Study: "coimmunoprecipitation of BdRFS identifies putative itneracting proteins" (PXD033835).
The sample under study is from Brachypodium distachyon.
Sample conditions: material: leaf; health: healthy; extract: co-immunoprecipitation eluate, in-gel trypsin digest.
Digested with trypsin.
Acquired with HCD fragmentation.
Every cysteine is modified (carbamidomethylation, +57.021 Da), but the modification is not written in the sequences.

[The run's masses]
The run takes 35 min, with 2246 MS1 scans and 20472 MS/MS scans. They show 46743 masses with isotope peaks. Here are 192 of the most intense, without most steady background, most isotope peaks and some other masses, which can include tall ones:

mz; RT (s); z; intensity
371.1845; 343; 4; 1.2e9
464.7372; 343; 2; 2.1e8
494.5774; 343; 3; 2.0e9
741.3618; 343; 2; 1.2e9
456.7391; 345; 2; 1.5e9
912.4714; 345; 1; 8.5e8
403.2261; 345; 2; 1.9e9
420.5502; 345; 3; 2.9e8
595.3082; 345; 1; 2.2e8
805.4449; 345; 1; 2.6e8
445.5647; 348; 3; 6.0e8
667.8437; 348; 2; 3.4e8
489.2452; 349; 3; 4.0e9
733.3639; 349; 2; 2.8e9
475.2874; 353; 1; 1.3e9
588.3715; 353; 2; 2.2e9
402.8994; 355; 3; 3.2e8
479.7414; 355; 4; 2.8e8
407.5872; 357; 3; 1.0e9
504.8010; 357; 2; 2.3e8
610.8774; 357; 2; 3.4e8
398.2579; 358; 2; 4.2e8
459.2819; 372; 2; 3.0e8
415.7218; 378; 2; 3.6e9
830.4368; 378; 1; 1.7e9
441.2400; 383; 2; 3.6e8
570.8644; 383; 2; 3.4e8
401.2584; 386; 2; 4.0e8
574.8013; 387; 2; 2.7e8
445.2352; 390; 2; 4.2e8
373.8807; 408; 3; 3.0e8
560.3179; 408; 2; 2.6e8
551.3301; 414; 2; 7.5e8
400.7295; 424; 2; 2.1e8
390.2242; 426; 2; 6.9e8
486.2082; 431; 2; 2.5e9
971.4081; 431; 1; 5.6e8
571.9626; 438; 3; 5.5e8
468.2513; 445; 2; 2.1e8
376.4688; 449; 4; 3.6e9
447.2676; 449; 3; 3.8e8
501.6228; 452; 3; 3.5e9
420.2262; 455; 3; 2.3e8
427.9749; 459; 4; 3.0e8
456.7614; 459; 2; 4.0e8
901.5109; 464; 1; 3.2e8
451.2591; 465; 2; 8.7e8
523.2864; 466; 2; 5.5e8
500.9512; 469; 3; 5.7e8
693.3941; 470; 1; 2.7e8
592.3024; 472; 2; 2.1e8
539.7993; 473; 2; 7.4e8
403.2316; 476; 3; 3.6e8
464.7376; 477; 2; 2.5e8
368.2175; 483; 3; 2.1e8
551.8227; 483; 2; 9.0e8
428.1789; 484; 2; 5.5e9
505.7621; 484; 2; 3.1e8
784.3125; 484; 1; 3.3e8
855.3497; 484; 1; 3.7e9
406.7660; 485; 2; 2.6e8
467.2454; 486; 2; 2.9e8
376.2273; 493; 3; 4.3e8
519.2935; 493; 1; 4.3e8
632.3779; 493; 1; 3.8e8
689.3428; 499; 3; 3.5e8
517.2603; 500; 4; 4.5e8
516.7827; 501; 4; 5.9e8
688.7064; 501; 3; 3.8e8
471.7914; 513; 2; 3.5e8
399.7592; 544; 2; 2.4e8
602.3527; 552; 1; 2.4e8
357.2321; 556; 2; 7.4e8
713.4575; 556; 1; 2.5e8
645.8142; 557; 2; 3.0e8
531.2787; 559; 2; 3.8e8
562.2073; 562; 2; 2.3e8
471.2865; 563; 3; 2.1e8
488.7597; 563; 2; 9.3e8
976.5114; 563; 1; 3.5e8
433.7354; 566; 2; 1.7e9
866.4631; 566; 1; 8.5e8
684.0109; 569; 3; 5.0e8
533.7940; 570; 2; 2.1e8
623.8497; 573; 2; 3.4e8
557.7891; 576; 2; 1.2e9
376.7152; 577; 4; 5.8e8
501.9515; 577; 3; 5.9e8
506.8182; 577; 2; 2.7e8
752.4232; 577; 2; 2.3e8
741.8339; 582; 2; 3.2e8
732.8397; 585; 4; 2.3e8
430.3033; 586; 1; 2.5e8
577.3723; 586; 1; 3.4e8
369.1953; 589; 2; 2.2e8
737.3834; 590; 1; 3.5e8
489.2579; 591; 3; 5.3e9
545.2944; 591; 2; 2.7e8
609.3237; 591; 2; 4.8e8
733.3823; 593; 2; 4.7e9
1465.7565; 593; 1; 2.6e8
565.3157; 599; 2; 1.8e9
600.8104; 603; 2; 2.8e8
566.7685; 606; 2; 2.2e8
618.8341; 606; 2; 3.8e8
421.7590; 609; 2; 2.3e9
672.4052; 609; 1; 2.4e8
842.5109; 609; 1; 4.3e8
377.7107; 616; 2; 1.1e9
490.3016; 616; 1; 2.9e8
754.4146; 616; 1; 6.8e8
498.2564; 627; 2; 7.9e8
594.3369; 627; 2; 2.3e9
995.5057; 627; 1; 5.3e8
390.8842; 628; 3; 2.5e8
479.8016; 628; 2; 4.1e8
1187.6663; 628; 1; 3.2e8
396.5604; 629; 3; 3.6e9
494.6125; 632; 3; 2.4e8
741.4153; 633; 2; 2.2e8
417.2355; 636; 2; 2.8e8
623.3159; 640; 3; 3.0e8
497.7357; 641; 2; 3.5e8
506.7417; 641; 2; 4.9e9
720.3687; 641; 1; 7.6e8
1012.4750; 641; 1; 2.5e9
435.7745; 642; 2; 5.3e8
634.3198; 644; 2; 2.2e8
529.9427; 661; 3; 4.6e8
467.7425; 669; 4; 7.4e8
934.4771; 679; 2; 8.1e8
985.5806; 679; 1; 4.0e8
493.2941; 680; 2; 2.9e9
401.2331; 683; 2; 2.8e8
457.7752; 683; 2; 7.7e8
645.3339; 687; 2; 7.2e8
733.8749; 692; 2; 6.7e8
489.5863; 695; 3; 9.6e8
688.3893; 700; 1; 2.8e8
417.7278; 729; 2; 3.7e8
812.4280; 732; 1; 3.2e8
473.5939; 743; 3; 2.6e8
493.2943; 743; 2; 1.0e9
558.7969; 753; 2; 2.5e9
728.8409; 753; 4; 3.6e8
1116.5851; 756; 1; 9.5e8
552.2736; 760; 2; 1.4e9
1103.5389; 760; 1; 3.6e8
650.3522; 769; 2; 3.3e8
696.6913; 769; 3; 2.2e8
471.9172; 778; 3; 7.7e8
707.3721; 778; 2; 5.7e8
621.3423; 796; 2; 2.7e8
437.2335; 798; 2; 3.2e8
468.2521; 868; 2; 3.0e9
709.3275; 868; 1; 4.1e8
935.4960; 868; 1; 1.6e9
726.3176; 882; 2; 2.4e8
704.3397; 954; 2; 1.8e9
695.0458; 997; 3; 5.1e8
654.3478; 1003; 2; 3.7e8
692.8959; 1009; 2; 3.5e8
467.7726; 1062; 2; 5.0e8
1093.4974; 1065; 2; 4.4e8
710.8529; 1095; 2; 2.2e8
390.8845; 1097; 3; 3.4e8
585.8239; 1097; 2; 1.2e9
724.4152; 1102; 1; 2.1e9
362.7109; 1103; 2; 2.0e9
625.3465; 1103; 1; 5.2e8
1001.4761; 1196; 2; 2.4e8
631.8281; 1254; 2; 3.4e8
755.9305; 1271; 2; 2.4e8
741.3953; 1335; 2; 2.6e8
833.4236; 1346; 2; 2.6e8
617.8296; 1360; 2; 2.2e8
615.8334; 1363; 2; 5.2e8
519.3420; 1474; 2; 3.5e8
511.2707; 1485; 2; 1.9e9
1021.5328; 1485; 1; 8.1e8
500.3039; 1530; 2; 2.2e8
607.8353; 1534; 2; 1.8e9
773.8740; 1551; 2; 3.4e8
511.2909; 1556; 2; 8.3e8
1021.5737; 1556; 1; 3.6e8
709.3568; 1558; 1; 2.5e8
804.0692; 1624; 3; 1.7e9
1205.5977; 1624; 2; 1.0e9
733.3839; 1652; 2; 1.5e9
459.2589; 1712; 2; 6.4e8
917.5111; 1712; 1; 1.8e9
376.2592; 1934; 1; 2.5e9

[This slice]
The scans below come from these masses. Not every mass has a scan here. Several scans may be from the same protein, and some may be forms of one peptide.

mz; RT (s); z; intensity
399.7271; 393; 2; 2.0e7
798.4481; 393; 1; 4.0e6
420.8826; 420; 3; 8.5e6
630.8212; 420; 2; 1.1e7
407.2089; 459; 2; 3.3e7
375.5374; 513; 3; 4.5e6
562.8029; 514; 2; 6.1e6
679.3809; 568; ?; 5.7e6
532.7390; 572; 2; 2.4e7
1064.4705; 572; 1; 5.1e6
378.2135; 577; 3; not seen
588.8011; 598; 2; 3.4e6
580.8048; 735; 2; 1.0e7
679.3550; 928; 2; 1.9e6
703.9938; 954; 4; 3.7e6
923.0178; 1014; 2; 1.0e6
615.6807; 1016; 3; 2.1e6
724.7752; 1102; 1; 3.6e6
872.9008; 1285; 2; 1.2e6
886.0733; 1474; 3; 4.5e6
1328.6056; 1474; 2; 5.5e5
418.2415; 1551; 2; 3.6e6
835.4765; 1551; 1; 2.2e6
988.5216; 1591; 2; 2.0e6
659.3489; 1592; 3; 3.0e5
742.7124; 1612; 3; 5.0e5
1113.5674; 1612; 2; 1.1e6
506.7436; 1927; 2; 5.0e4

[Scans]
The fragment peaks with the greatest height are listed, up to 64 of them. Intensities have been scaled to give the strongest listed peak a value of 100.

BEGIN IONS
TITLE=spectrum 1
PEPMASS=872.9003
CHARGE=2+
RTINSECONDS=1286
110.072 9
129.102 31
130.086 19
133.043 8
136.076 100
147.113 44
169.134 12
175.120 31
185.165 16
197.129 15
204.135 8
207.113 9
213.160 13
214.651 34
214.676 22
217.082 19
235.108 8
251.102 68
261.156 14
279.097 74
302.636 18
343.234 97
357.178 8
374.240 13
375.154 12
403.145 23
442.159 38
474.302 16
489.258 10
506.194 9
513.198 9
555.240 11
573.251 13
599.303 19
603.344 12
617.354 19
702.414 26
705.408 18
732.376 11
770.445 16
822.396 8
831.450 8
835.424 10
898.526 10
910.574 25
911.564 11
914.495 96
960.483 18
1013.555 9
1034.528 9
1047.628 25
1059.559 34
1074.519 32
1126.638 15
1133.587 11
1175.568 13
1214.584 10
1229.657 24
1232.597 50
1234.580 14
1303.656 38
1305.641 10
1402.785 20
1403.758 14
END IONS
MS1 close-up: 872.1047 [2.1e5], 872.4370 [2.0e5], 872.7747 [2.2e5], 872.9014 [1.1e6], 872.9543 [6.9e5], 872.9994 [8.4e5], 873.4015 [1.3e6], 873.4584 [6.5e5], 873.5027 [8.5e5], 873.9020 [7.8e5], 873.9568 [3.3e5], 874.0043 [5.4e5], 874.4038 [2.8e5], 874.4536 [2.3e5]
Annotated peaks: 133.043 (C(cam) immonium); 136.076 (Y immonium); 175.120 (y1+); 207.113 (int(YA-CO)); 217.082 (int(ES)); 235.108 (int(YA)); 251.102 (a2+); 279.097 (b2+); 442.159 (b3+); 474.302 (y4+); 513.198 (b4+); 603.344 (y5+); 702.414 (y6+); 914.495 (y8+); 1074.519 (y9+); 1175.568 (y10+); 1214.584 (y11-H2O+); 1232.597 (y11+)
Ranked matches:
1. DYYAGTCPDVESIVR (99%)
Source protein: Peroxidase (LOC100839855, I1H4A0)
Probable co-eluting peptide: VLEDAAVHGAAVLGVPVK (2+, m/z 873.00): 147.113 (y1+); 213.160 (b2+); 343.234 (y3+); 599.303 (b6+); 835.424 (b8+); 910.574 (y10+); 1034.528 (b11+); 1047.628 (y11+); 1133.587 (b12+)

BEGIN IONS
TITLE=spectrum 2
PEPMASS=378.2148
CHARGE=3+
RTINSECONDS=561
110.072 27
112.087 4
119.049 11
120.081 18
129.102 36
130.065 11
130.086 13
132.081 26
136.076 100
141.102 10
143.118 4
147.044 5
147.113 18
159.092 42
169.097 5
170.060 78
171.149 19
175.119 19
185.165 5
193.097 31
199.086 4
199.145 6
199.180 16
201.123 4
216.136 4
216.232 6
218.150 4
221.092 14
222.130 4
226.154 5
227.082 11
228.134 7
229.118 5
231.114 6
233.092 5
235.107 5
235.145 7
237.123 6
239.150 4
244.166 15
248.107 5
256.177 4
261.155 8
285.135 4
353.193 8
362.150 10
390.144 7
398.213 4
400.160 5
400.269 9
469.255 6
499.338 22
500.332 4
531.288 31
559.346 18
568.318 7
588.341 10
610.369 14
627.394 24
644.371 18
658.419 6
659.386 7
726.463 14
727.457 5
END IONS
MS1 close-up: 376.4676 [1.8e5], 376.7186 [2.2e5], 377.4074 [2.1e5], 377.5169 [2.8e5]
Annotated peaks: 112.087 (R-NH3 immonium); 129.102 (y1-H2O+); 130.086 (y1-NH3+); 136.076 (Y immonium); 147.113 (y1+); 159.092 (W immonium); 226.154 (y2-H2O+); 244.166 (y2+); 400.269 (y3+); 499.338 (y4+); 610.369 (y5-NH3+); 627.394 (y5+); 726.463 (y6+)
Ranked matches:
1. WGYVQVRPK (99%)
Source protein: Carboxypeptidase (LOC100837185, I1I9I9)

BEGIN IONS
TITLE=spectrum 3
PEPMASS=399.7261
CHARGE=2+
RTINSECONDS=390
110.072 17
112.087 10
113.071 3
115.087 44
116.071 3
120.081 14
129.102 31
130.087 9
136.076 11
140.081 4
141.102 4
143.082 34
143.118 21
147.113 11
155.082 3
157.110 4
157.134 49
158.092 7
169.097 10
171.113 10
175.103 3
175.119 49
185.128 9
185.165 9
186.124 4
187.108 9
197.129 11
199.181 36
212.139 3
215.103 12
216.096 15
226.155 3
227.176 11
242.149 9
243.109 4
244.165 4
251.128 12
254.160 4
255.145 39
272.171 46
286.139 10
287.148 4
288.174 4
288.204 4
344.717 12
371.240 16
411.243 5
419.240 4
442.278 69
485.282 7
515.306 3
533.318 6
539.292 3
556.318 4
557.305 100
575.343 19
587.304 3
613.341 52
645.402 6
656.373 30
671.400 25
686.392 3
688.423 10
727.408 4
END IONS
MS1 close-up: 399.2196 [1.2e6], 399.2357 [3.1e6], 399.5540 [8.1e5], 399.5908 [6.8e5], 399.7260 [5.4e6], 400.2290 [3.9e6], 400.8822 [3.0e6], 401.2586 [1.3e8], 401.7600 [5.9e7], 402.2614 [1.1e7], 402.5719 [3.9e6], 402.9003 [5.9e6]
Annotated peaks: 112.087 (R-NH3 immonium); 115.087 (a2+); 143.082 (b2+); 143.118 (int(AV-CO)); 157.110 (y1-H2O+); 158.092 (y1-NH3+); 171.113 (int(AV)); 175.119 (y1+); 187.108 (int(VD-CO)); 197.129 (int(VP)); 215.103 (int(VD)); 242.149 (b3+); 254.160 (y2-H2O+); 255.145 (y2-NH3+); 272.171 (y2+); 286.139 (int(AVD)); 371.240 (y3+); 442.278 (y4+); 539.292 (y5-H2O+); 557.305 (y5+); 656.373 (y6+); 727.408 (y7+)
Ranked matches:
1. AAVDAVPR (99%)
Source protein: Peroxidase (LOC100839855, I1H4A0)

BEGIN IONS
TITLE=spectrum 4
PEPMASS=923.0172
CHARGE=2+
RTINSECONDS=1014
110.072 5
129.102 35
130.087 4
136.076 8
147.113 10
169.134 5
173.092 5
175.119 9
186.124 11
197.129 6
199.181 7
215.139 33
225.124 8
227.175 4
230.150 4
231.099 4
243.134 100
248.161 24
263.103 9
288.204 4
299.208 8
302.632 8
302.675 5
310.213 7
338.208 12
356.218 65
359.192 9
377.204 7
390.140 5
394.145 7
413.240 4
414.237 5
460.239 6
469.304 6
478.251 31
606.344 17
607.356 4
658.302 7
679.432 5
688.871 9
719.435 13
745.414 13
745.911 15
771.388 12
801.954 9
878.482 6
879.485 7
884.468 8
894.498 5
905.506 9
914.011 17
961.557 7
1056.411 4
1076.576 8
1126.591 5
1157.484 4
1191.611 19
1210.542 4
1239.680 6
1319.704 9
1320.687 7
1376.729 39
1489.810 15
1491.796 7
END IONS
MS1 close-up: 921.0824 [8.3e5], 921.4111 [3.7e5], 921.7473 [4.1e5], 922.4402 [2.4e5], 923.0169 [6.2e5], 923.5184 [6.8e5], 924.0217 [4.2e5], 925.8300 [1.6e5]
Annotated peaks: 129.102 (y1-H2O+); 130.087 (y1-NH3+); 147.113 (y1+); 186.124 (int(GK)); 199.181 (int(LI-CO)); 215.139 (a2+); 225.124 (b2-H2O+); 227.175 (int(LI)); 230.150 (y2-H2O+); 231.099 (int(TE)); 243.134 (b2+); 248.161 (y2+); 299.208 (int(IGK)); 338.208 (b3-H2O+); 356.218 (b3+); 359.192 (y3-H2O+); 377.204 (y3+); 414.237 (int(IGKD)); 460.239 (y4-H2O+); 469.304 (b4+); 478.251 (y4+); 606.344 (y5+); 688.871 (y12++); 719.435 (y6+); 745.414 (y13++); 745.911 (y13++ 13C); 801.954 (y14++); 884.468 (b8+); 914.011 (parent-H2O++); 961.557 (y8+); 1076.576 (y9+); 1126.591 (b10+); 1191.611 (y10+); 1239.680 (b11+); 1319.704 (y11+); 1376.729 (y12+); 1489.810 (y13+)
Ranked matches:
1. ELIIGKDDEILKTETK (99%)
Source protein: NAD(P)-binding domain-containing protein (LOC100824992, I1HMZ2)

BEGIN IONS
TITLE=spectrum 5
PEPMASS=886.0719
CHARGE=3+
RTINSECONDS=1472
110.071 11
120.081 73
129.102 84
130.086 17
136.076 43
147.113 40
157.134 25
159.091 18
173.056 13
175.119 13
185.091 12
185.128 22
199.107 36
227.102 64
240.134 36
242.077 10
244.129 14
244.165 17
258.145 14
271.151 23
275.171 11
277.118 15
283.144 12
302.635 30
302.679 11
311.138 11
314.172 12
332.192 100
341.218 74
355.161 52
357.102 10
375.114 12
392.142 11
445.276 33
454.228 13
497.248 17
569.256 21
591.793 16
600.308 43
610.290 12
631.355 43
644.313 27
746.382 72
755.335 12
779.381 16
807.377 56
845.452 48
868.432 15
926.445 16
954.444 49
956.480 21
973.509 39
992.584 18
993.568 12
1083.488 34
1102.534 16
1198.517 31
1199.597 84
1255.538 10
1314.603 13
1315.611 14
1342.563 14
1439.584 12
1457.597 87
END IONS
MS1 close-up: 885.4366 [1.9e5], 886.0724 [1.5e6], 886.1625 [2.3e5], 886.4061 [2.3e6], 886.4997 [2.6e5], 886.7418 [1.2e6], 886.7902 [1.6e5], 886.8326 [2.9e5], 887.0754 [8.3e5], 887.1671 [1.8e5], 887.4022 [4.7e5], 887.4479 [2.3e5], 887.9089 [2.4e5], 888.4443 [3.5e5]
Annotated peaks: 120.081 (F immonium); 129.102 (y1-H2O+); 130.086 (y1-NH3+); 136.076 (Y immonium); 147.113 (y1+); 159.091 (W immonium); 173.056 (int(DG)); 199.107 (int(PE-CO)); 227.102 (int(PE)); 258.145 (y2-NH3+); 271.151 (b3+); 275.171 (y2+); 277.118 (int(EF)); 283.144 (int(FY-CO)); 311.138 (int(FY)); 332.192 (y3+); 355.161 (int(PEQ)); 375.114 (int(DGSD)); 392.142 (int(FED)); 445.276 (y4+); 454.228 (int(PEQV)); 497.248 (b5+); 569.256 (int(PEQVD)); 591.793 (y10-NH3++); 600.308 (y10++); 631.355 (y5+); 644.313 (b6+); 746.382 (y6+); 755.335 (int(PEQVDW)); 779.381 (a7+); 807.377 (b7+); 845.452 (y7+); 926.445 (a8+); 954.444 (b8+); 956.480 (y8-NH3+); 973.509 (y8+); 1083.488 (b9+); 1198.517 (b10+); 1199.597 (y10+); 1255.538 (b11+); 1342.563 (b12+); 1439.584 (b13-H2O+); 1457.597 (b13+)
Ranked matches:
1. GGRPEFYFEDGSDPEQVDWIGQK (99%)
Source protein: NAD(P)-binding domain-containing protein (LOC100824992, I1HMZ2)

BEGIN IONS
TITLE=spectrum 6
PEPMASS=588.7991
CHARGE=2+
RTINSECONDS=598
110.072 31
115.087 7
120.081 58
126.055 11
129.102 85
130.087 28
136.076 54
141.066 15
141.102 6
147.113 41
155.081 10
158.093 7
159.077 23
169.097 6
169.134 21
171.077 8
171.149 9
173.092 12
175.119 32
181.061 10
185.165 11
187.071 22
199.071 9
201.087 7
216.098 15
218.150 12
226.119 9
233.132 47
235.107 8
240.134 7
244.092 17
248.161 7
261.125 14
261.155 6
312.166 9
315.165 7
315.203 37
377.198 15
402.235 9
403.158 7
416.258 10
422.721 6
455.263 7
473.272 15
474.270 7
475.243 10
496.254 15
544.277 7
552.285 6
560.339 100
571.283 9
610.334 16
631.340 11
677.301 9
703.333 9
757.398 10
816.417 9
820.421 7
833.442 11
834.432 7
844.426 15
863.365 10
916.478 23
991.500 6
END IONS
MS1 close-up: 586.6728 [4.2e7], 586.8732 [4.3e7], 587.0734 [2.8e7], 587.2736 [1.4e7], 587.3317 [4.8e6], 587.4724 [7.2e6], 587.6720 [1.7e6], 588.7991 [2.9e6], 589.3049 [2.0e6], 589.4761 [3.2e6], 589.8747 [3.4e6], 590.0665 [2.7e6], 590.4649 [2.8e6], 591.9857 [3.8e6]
Annotated peaks: 129.102 (y1-H2O+); 130.087 (y1-NH3+); 147.113 (y1+); 218.150 (y2+); 233.132 (a2+); 261.125 (b2+); 315.203 (y3+); 402.235 (y4+); 631.340 (y6+); 916.478 (y9+)
Ranked matches:
1. M[Oxidation]LGDITQSPAK (99%)
Source protein: Carboxypeptidase (LOC100837185, I1I9I9)

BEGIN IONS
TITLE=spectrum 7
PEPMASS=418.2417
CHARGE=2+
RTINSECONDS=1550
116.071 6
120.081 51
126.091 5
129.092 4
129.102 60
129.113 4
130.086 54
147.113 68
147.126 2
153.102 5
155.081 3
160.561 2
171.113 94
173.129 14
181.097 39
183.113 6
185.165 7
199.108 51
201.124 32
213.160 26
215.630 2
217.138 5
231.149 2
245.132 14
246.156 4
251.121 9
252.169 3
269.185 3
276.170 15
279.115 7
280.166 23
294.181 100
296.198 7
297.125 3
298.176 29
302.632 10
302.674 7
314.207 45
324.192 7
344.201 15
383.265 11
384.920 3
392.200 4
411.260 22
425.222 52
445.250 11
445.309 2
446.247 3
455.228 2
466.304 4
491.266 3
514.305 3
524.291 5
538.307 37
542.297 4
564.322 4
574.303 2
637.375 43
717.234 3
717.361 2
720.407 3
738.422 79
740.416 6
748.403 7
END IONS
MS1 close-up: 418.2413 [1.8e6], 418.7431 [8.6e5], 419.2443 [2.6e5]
Annotated peaks: 120.081 (F immonium); 129.102 (y1-H2O+); 130.086 (y1-NH3+); 147.113 (y1+); 171.113 (a2+); 173.129 (int(TV-CO)); 181.097 (b2-H2O+); 183.113 (int(TV-H2O)); 185.165 (int(VL-CO)); 199.108 (b2+); 201.124 (int(TV)); 213.160 (int(VL)); 217.138 (int(LM-CO)); 245.132 (int(LM)); 251.121 (int(MF-CO)); 276.170 (y2-H2O+); 279.115 (int(MF)); 280.166 (b3-H2O+); 294.181 (y2+); 296.198 (int(TVL-H2O)); 298.176 (b3+); 314.207 (int(TVL)); 344.201 (int(VLM)); 383.265 (a4+); 392.200 (int(LMF)); 411.260 (b4+); 425.222 (y3+); 445.250 (int(TVLM)); 491.266 (int(VLMF)); 514.305 (a5+); 524.291 (b5-H2O+); 538.307 (y4+); 542.297 (b5+); 637.375 (y5+); 720.407 (y6-H2O+); 738.422 (y6+)
Ranked matches:
1. PTVLMFK (99%)
Source protein: Thioredoxin domain-containing protein (LOC100844323, I1ITT3)

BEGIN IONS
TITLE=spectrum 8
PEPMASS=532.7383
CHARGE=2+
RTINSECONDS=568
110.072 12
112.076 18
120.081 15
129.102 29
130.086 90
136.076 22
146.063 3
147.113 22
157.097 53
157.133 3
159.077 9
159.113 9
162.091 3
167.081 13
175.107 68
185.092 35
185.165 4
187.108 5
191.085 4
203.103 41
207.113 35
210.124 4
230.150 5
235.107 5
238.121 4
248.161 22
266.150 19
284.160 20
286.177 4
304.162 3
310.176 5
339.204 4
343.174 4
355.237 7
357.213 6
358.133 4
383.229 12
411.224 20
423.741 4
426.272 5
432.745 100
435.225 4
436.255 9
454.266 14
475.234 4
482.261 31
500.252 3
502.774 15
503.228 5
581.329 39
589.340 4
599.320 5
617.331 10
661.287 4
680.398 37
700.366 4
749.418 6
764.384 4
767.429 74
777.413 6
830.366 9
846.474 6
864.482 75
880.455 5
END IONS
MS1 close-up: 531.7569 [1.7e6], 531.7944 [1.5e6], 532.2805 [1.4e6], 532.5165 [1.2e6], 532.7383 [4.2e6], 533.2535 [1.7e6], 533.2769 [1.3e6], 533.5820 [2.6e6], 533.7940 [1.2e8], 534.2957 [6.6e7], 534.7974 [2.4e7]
Annotated peaks: 120.081 (F immonium); 129.102 (y1-H2O+); 130.086 (y1-NH3+); 136.076 (Y immonium); 147.113 (y1+); 207.113 (a2+); 235.107 (b2+); 310.176 (y2+); 830.366 (y6+)
Ranked matches:
1. SFDNQYYK (90%)
Source protein: Peroxidase (LOC100839855, I1H4A0)

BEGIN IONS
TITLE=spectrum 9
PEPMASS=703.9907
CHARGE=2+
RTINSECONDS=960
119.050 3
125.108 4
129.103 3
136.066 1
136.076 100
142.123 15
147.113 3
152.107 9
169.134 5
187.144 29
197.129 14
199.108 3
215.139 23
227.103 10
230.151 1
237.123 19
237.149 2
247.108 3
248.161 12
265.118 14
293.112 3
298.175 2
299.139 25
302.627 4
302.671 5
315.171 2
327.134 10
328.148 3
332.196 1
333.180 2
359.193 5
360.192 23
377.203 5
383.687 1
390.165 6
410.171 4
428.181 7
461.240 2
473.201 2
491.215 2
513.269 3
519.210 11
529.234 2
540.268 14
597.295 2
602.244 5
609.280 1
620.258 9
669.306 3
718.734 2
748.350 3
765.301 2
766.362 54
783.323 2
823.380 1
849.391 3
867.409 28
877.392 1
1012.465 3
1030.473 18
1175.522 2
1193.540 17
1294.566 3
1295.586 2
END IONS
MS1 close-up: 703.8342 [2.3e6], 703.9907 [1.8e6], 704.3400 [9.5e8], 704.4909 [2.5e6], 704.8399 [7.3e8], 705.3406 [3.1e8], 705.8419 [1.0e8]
Annotated peaks: none made
Ranked matches: unidentified
A peptide near this m/z would explain some peaks: LTYYTPEYETK (2+, m/z 704.34): 147.113 (y1+); 215.139 (b2+); 248.161 (y2+); 377.203 (y3+); 540.268 (y4+); 669.306 (y5+); 766.362 (y6+); 867.409 (y7+); 1030.473 (y8+); 1193.540 (y9+)

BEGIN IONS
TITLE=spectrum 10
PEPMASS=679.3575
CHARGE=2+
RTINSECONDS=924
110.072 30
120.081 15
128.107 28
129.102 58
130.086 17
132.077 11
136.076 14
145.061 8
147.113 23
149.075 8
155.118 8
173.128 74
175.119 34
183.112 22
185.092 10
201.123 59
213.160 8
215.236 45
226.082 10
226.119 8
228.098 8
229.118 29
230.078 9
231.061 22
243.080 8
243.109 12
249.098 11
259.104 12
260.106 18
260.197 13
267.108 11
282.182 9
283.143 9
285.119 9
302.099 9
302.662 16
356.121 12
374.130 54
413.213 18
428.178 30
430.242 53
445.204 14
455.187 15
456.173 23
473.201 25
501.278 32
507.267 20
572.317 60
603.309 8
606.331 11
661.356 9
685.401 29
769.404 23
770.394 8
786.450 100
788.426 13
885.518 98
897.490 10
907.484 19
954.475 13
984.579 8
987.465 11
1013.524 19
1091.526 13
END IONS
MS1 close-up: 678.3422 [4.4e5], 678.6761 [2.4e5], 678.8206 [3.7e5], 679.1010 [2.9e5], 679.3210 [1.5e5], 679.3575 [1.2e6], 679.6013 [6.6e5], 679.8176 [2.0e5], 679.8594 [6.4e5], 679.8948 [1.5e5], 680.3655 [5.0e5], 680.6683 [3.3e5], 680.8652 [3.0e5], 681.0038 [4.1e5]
Annotated peaks: 145.061 (b2+); 173.128 (int(VT-CO)); 175.119 (y1+); 183.112 (int(VT-H2O)); 201.123 (int(VT)); 226.119 (int(APG)); 230.078 (int(ND)); 259.104 (b3+); 356.121 (b4-H2O+); 374.130 (b4+); 413.213 (y4-NH3+); 430.242 (y4+); 445.204 (a5+); 455.187 (b5-H2O+); 456.173 (b5-NH3+); 473.201 (b5+); 501.278 (y5+); 572.317 (y6+); 685.401 (y7+); 786.450 (y8+); 885.518 (y9+); 984.579 (y10+)
Ranked matches:
1. SGNDVVTLAAPGTR (99%)
Source protein: Phytocyanin domain-containing protein (LOC100839311, A0A0Q3F9R4)

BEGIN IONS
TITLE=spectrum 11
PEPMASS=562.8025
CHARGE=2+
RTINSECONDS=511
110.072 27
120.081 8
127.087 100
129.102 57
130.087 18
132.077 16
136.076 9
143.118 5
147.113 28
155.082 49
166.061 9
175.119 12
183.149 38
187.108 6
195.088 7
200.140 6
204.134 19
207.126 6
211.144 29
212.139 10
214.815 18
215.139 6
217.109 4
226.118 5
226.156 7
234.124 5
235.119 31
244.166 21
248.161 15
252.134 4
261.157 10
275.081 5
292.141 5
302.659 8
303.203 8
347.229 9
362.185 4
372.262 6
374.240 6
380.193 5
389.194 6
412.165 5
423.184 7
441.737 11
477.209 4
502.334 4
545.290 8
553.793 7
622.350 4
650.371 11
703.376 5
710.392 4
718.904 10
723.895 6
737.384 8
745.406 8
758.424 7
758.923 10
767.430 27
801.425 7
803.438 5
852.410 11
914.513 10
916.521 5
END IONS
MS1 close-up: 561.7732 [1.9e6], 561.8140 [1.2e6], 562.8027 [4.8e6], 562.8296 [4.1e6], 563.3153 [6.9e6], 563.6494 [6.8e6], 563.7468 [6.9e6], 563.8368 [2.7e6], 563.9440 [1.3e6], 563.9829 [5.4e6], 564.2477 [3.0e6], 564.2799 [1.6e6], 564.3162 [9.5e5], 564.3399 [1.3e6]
Annotated peaks: 110.072 (H immonium); 129.102 (y1-H2O+); 130.087 (y1-NH3+); 147.113 (y1+); 187.108 (y2-NH3+); 204.134 (y2+); 215.139 (a2+); 303.203 (y3+); 362.185 (b3-H2O+); 380.193 (b3+); 441.737 (y8++); 477.209 (b4-H2O+); 553.793 (parent-H2O++); 745.406 (y7+)
Ranked matches:
1. ELHDVVEVGK (99%)
Source protein: Phytocyanin domain-containing protein (LOC100839311, A0A0Q3F9R4)

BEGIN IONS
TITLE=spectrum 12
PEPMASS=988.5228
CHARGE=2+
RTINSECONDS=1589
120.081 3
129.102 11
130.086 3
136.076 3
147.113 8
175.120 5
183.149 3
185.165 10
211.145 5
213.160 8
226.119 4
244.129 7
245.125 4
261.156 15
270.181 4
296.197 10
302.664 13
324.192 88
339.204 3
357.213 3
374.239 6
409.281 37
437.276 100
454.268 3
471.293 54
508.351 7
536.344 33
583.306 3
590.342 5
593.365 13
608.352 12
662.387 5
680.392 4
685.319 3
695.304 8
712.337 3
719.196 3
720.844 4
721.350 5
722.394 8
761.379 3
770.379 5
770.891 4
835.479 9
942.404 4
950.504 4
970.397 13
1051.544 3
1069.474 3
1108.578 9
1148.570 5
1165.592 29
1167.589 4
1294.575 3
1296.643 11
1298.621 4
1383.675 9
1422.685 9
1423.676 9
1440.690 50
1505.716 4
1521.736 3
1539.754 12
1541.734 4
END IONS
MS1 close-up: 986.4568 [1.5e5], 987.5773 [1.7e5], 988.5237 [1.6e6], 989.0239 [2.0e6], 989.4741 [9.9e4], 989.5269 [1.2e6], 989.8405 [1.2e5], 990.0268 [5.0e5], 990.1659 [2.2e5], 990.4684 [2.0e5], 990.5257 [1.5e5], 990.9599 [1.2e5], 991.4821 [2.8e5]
Annotated peaks: 129.102 (y1-H2O+); 130.086 (y1-NH3+); 147.113 (y1+); 183.149 (int(PL-CO)); 185.165 (int(IV-CO)); 211.145 (int(PL)); 213.160 (int(IV)); 244.129 (y2-NH3+); 261.156 (y2+); 270.181 (int(LVG)); 296.197 (a3+); 324.192 (b3+); 357.213 (y3-NH3+); 374.239 (y3+); 409.281 (a4+); 437.276 (b4+); 454.268 (y4-NH3+); 471.293 (y4+); 508.351 (a5+); 536.344 (b5+); 583.306 (y11++); 593.365 (b6+); 608.352 (y5+); 662.387 (b7-H2O+); 680.392 (b7+); 712.337 (y14-NH3++); 720.844 (y14++); 721.350 (y14++ 13C); 722.394 (y6+); 761.379 (y15-H2O++); 770.379 (y15++); 835.479 (y7+); 950.504 (y8+); 1051.544 (y9+); 1108.578 (y10+); 1148.570 (y11-NH3+); 1165.592 (y11+); 1296.643 (y12+); 1383.675 (y13+); 1422.685 (y14-H2O+); 1423.676 (y14-NH3+); 1440.690 (y14+); 1521.736 (y15-H2O+); 1539.754 (y15+)
Ranked matches:
1. [Gln->pyro-Glu]-QIVLVGSMGGTDLNHPLNK (99%)
Source protein: NAD(P)-binding domain-containing protein (LOC100824992, I1HMZ2)

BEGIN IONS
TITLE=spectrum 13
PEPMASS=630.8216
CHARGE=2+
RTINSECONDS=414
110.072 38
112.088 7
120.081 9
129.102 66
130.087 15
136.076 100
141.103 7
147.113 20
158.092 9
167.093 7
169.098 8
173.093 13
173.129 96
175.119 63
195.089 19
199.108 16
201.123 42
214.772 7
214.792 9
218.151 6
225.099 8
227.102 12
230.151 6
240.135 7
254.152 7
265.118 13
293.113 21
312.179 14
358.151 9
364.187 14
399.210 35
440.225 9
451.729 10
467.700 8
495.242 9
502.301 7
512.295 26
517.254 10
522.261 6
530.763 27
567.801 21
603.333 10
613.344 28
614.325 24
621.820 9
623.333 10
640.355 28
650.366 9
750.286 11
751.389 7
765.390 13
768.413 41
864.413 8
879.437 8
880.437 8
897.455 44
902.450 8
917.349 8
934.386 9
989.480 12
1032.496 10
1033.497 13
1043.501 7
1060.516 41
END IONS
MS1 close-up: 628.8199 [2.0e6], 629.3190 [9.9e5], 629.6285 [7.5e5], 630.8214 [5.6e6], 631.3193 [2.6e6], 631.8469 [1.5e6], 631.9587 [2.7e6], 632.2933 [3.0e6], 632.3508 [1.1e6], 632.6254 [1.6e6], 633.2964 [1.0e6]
Annotated peaks: 110.072 (H immonium); 112.088 (R-NH3 immonium); 136.076 (Y immonium); 158.092 (y1-NH3+); 173.129 (a2+); 175.119 (y1+); 201.123 (b2+); 225.099 (int(SH)); 265.118 (int(YE-CO)); 293.113 (int(YE)); 312.179 (y2+); 364.187 (b3+); 399.210 (y3+); 440.225 (y7-H2O++); 512.295 (y4+); 530.763 (y8++); 621.820 (parent-H2O++); 623.333 (y5-NH3+); 640.355 (y5+); 751.389 (y6-NH3+); 768.413 (y6+); 879.437 (y7-H2O+); 880.437 (y7-H2O+ 13C); 897.455 (y7+); 1043.501 (y8-NH3+); 1060.516 (y8+)
Ranked matches:
1. SLYEQQLSHR (99%)
Source protein: FGGY carbohydrate kinase domain-containing protein (LOC100830328, I1HXW0)

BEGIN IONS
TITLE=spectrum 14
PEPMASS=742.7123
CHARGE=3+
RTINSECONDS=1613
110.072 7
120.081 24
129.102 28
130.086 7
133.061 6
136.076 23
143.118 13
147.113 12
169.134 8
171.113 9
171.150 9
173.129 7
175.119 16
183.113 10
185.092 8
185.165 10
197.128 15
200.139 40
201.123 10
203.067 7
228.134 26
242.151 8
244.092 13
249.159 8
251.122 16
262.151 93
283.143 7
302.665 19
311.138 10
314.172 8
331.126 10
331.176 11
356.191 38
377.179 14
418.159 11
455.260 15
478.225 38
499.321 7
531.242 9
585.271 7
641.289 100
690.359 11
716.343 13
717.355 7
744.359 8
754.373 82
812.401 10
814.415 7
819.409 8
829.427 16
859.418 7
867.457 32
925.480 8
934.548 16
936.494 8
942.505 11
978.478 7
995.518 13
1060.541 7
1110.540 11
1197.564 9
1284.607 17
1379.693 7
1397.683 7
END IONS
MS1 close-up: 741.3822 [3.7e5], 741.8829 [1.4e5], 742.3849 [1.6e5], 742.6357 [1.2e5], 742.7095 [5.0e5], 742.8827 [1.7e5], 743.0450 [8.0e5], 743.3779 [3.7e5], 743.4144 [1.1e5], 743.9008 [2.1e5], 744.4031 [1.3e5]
Annotated peaks: 136.076 (Y immonium); 143.118 (int(GL-CO)); 171.113 (int(GL)); 173.129 (int(LS-CO)); 175.119 (y1+); 183.113 (int(LS-H2O)); 200.139 (a2+); 201.123 (int(LS)); 203.067 (int(SD)); 228.134 (b2+); 242.151 (int(LQ)); 244.092 (int(DQ)); 262.151 (y2+); 331.126 (int(SDQ)); 356.191 (b3+); 377.179 (y3+); 418.159 (int(SSDQ)); 455.260 (b4+); 478.225 (y4+); 641.289 (y5+); 716.343 (b7+); 754.373 (y6+); 812.401 (b8-NH3+); 829.427 (b8+); 867.457 (y7+); 925.480 (b9-NH3+); 942.505 (b9+); 978.478 (y8-NH3+); 995.518 (y8+); 1110.540 (y9+); 1197.564 (y10+); 1284.607 (y11+); 1379.693 (y12-H2O+); 1397.683 (y12+)
Ranked matches:
1. NLQVGM[Oxidation]GLLSSDQLLYTDSR (99%)
Source protein: Peroxidase (LOC100839855, I1H4A0)

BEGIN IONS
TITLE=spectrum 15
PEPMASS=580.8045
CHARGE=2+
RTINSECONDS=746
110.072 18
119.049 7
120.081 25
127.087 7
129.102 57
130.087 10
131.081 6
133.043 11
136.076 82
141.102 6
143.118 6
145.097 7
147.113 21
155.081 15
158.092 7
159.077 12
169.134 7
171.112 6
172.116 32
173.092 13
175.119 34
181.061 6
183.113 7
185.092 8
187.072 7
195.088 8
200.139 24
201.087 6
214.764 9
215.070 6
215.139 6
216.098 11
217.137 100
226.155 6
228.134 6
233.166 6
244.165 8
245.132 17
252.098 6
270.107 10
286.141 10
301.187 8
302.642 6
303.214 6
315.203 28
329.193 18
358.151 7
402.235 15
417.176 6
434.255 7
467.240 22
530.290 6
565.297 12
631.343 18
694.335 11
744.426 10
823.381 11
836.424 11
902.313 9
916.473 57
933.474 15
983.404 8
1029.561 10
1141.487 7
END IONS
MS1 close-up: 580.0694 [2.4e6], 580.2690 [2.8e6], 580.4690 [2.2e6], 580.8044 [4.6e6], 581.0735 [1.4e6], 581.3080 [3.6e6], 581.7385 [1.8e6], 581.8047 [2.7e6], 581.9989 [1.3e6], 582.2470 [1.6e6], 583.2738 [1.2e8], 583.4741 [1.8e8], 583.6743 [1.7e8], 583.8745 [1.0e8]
Against scan 6, this peptide measures about 15.99 Da lighter. The peaks in common include scan 6's y1+, y3+, y4+, y6+ and y9+. Shifted by that mass: that scan's b2+ to 245.132.
Annotated peaks: 129.102 (y1-H2O+); 130.087 (y1-NH3+); 147.113 (y1+); 200.139 (y2-H2O+); 217.137 (a2+); 245.132 (b2+); 286.141 (int(LGD)); 315.203 (y3+); 402.235 (y4+); 417.176 (b4+); 530.290 (y5+); 631.343 (y6+); 744.426 (y7+); 916.473 (y9+); 1029.561 (y10+)
Ranked matches:
1. MLGDITQSPAK (99%)
Source protein: Carboxypeptidase (LOC100837185, I1I9I9)

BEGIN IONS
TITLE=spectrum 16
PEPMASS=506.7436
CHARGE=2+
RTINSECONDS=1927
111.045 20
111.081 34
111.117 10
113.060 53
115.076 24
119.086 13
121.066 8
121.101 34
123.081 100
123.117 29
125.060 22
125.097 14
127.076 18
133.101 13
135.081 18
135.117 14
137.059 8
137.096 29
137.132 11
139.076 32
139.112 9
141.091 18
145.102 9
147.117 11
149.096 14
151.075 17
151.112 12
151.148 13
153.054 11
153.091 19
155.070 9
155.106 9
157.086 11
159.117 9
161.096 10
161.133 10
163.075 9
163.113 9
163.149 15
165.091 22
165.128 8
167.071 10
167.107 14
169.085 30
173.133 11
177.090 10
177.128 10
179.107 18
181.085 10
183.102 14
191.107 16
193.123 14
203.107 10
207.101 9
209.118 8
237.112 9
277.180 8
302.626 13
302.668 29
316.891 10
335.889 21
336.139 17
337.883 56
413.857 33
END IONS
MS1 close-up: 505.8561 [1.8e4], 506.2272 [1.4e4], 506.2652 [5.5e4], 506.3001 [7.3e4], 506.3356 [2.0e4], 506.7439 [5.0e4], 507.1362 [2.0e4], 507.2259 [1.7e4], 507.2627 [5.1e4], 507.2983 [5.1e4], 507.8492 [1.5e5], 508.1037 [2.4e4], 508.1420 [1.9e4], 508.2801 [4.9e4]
Annotated peaks: none made
Ranked matches: unidentified

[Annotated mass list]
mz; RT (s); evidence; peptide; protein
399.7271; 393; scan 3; AAVDAVPR; Peroxidase (I1H4A0)
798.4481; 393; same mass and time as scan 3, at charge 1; AAVDAVPR; Peroxidase (I1H4A0)
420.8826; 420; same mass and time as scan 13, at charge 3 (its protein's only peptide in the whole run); SLYEQQLSHR; FGGY carbohydrate kinase domain-containing protein (I1HXW0) (rests on one peptide)
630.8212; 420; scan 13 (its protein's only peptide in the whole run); SLYEQQLSHR; FGGY carbohydrate kinase domain-containing protein (I1HXW0) (rests on one peptide)
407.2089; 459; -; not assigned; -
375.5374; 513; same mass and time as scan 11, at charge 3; ELHDVVEVGK; Phytocyanin domain-containing protein (A0A0Q3F9R4)
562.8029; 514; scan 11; ELHDVVEVGK; Phytocyanin domain-containing protein (A0A0Q3F9R4)
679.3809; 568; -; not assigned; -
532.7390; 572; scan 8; SFDNQYYK; Peroxidase (I1H4A0)
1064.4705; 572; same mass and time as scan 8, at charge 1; SFDNQYYK; Peroxidase (I1H4A0)
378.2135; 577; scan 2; WGYVQVRPK; Carboxypeptidase (I1I9I9)
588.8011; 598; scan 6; M[Oxidation]LGDITQSPAK; Carboxypeptidase (I1I9I9)
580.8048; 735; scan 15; MLGDITQSPAK; Carboxypeptidase (I1I9I9)
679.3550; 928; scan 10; SGNDVVTLAAPGTR; Phytocyanin domain-containing protein (A0A0Q3F9R4)
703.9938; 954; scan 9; not assigned; -
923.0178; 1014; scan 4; ELIIGKDDEILKTETK; NAD(P)-binding domain-containing protein (I1HMZ2)
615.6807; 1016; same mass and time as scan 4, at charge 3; ELIIGKDDEILKTETK; NAD(P)-binding domain-containing protein (I1HMZ2)
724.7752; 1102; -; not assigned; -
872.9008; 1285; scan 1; DYYAGTCPDVESIVR; Peroxidase (I1H4A0)
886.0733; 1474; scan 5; GGRPEFYFEDGSDPEQVDWIGQK; NAD(P)-binding domain-containing protein (I1HMZ2)
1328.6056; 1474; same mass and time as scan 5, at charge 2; GGRPEFYFEDGSDPEQVDWIGQK; NAD(P)-binding domain-containing protein (I1HMZ2)
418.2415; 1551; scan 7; PTVLMFK; Thioredoxin domain-containing protein (I1ITT3)
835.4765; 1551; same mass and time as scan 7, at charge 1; PTVLMFK; Thioredoxin domain-containing protein (I1ITT3)
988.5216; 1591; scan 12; [Gln->pyro-Glu]-QIVLVGSMGGTDLNHPLNK; NAD(P)-binding domain-containing protein (I1HMZ2)
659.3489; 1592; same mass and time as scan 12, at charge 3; [Gln->pyro-Glu]-QIVLVGSMGGTDLNHPLNK; NAD(P)-binding domain-containing protein (I1HMZ2)
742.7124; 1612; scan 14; NLQVGM[Oxidation]GLLSSDQLLYTDSR; Peroxidase (I1H4A0)
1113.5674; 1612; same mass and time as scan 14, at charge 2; NLQVGM[Oxidation]GLLSSDQLLYTDSR; Peroxidase (I1H4A0)
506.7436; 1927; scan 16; not assigned; -

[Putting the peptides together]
- Scans 1, 3, 8 and 14: 4 peptides of Peroxidase (LOC100839855, I1H4A0). These scans cover residues 34-48, 115-122 and 254-281 of its 329 residues.
- Scans 2, 6 and 15: 2 peptides of Carboxypeptidase (LOC100837185, I1I9I9). These scans cover residues 38-46 and 461-471 of its 471 residues.
- Scans 4, 5 and 12: 3 peptides of NAD(P)-binding domain-containing protein (LOC100824992, I1HMZ2). These scans cover residues 130-152, 165-183 and 224-239 of its 291 residues.
- Scans 10 and 11: 2 peptides of Phytocyanin domain-containing protein (LOC100839311, A0A0Q3F9R4). These scans cover residues 67-76 and 93-106 of its 174 residues.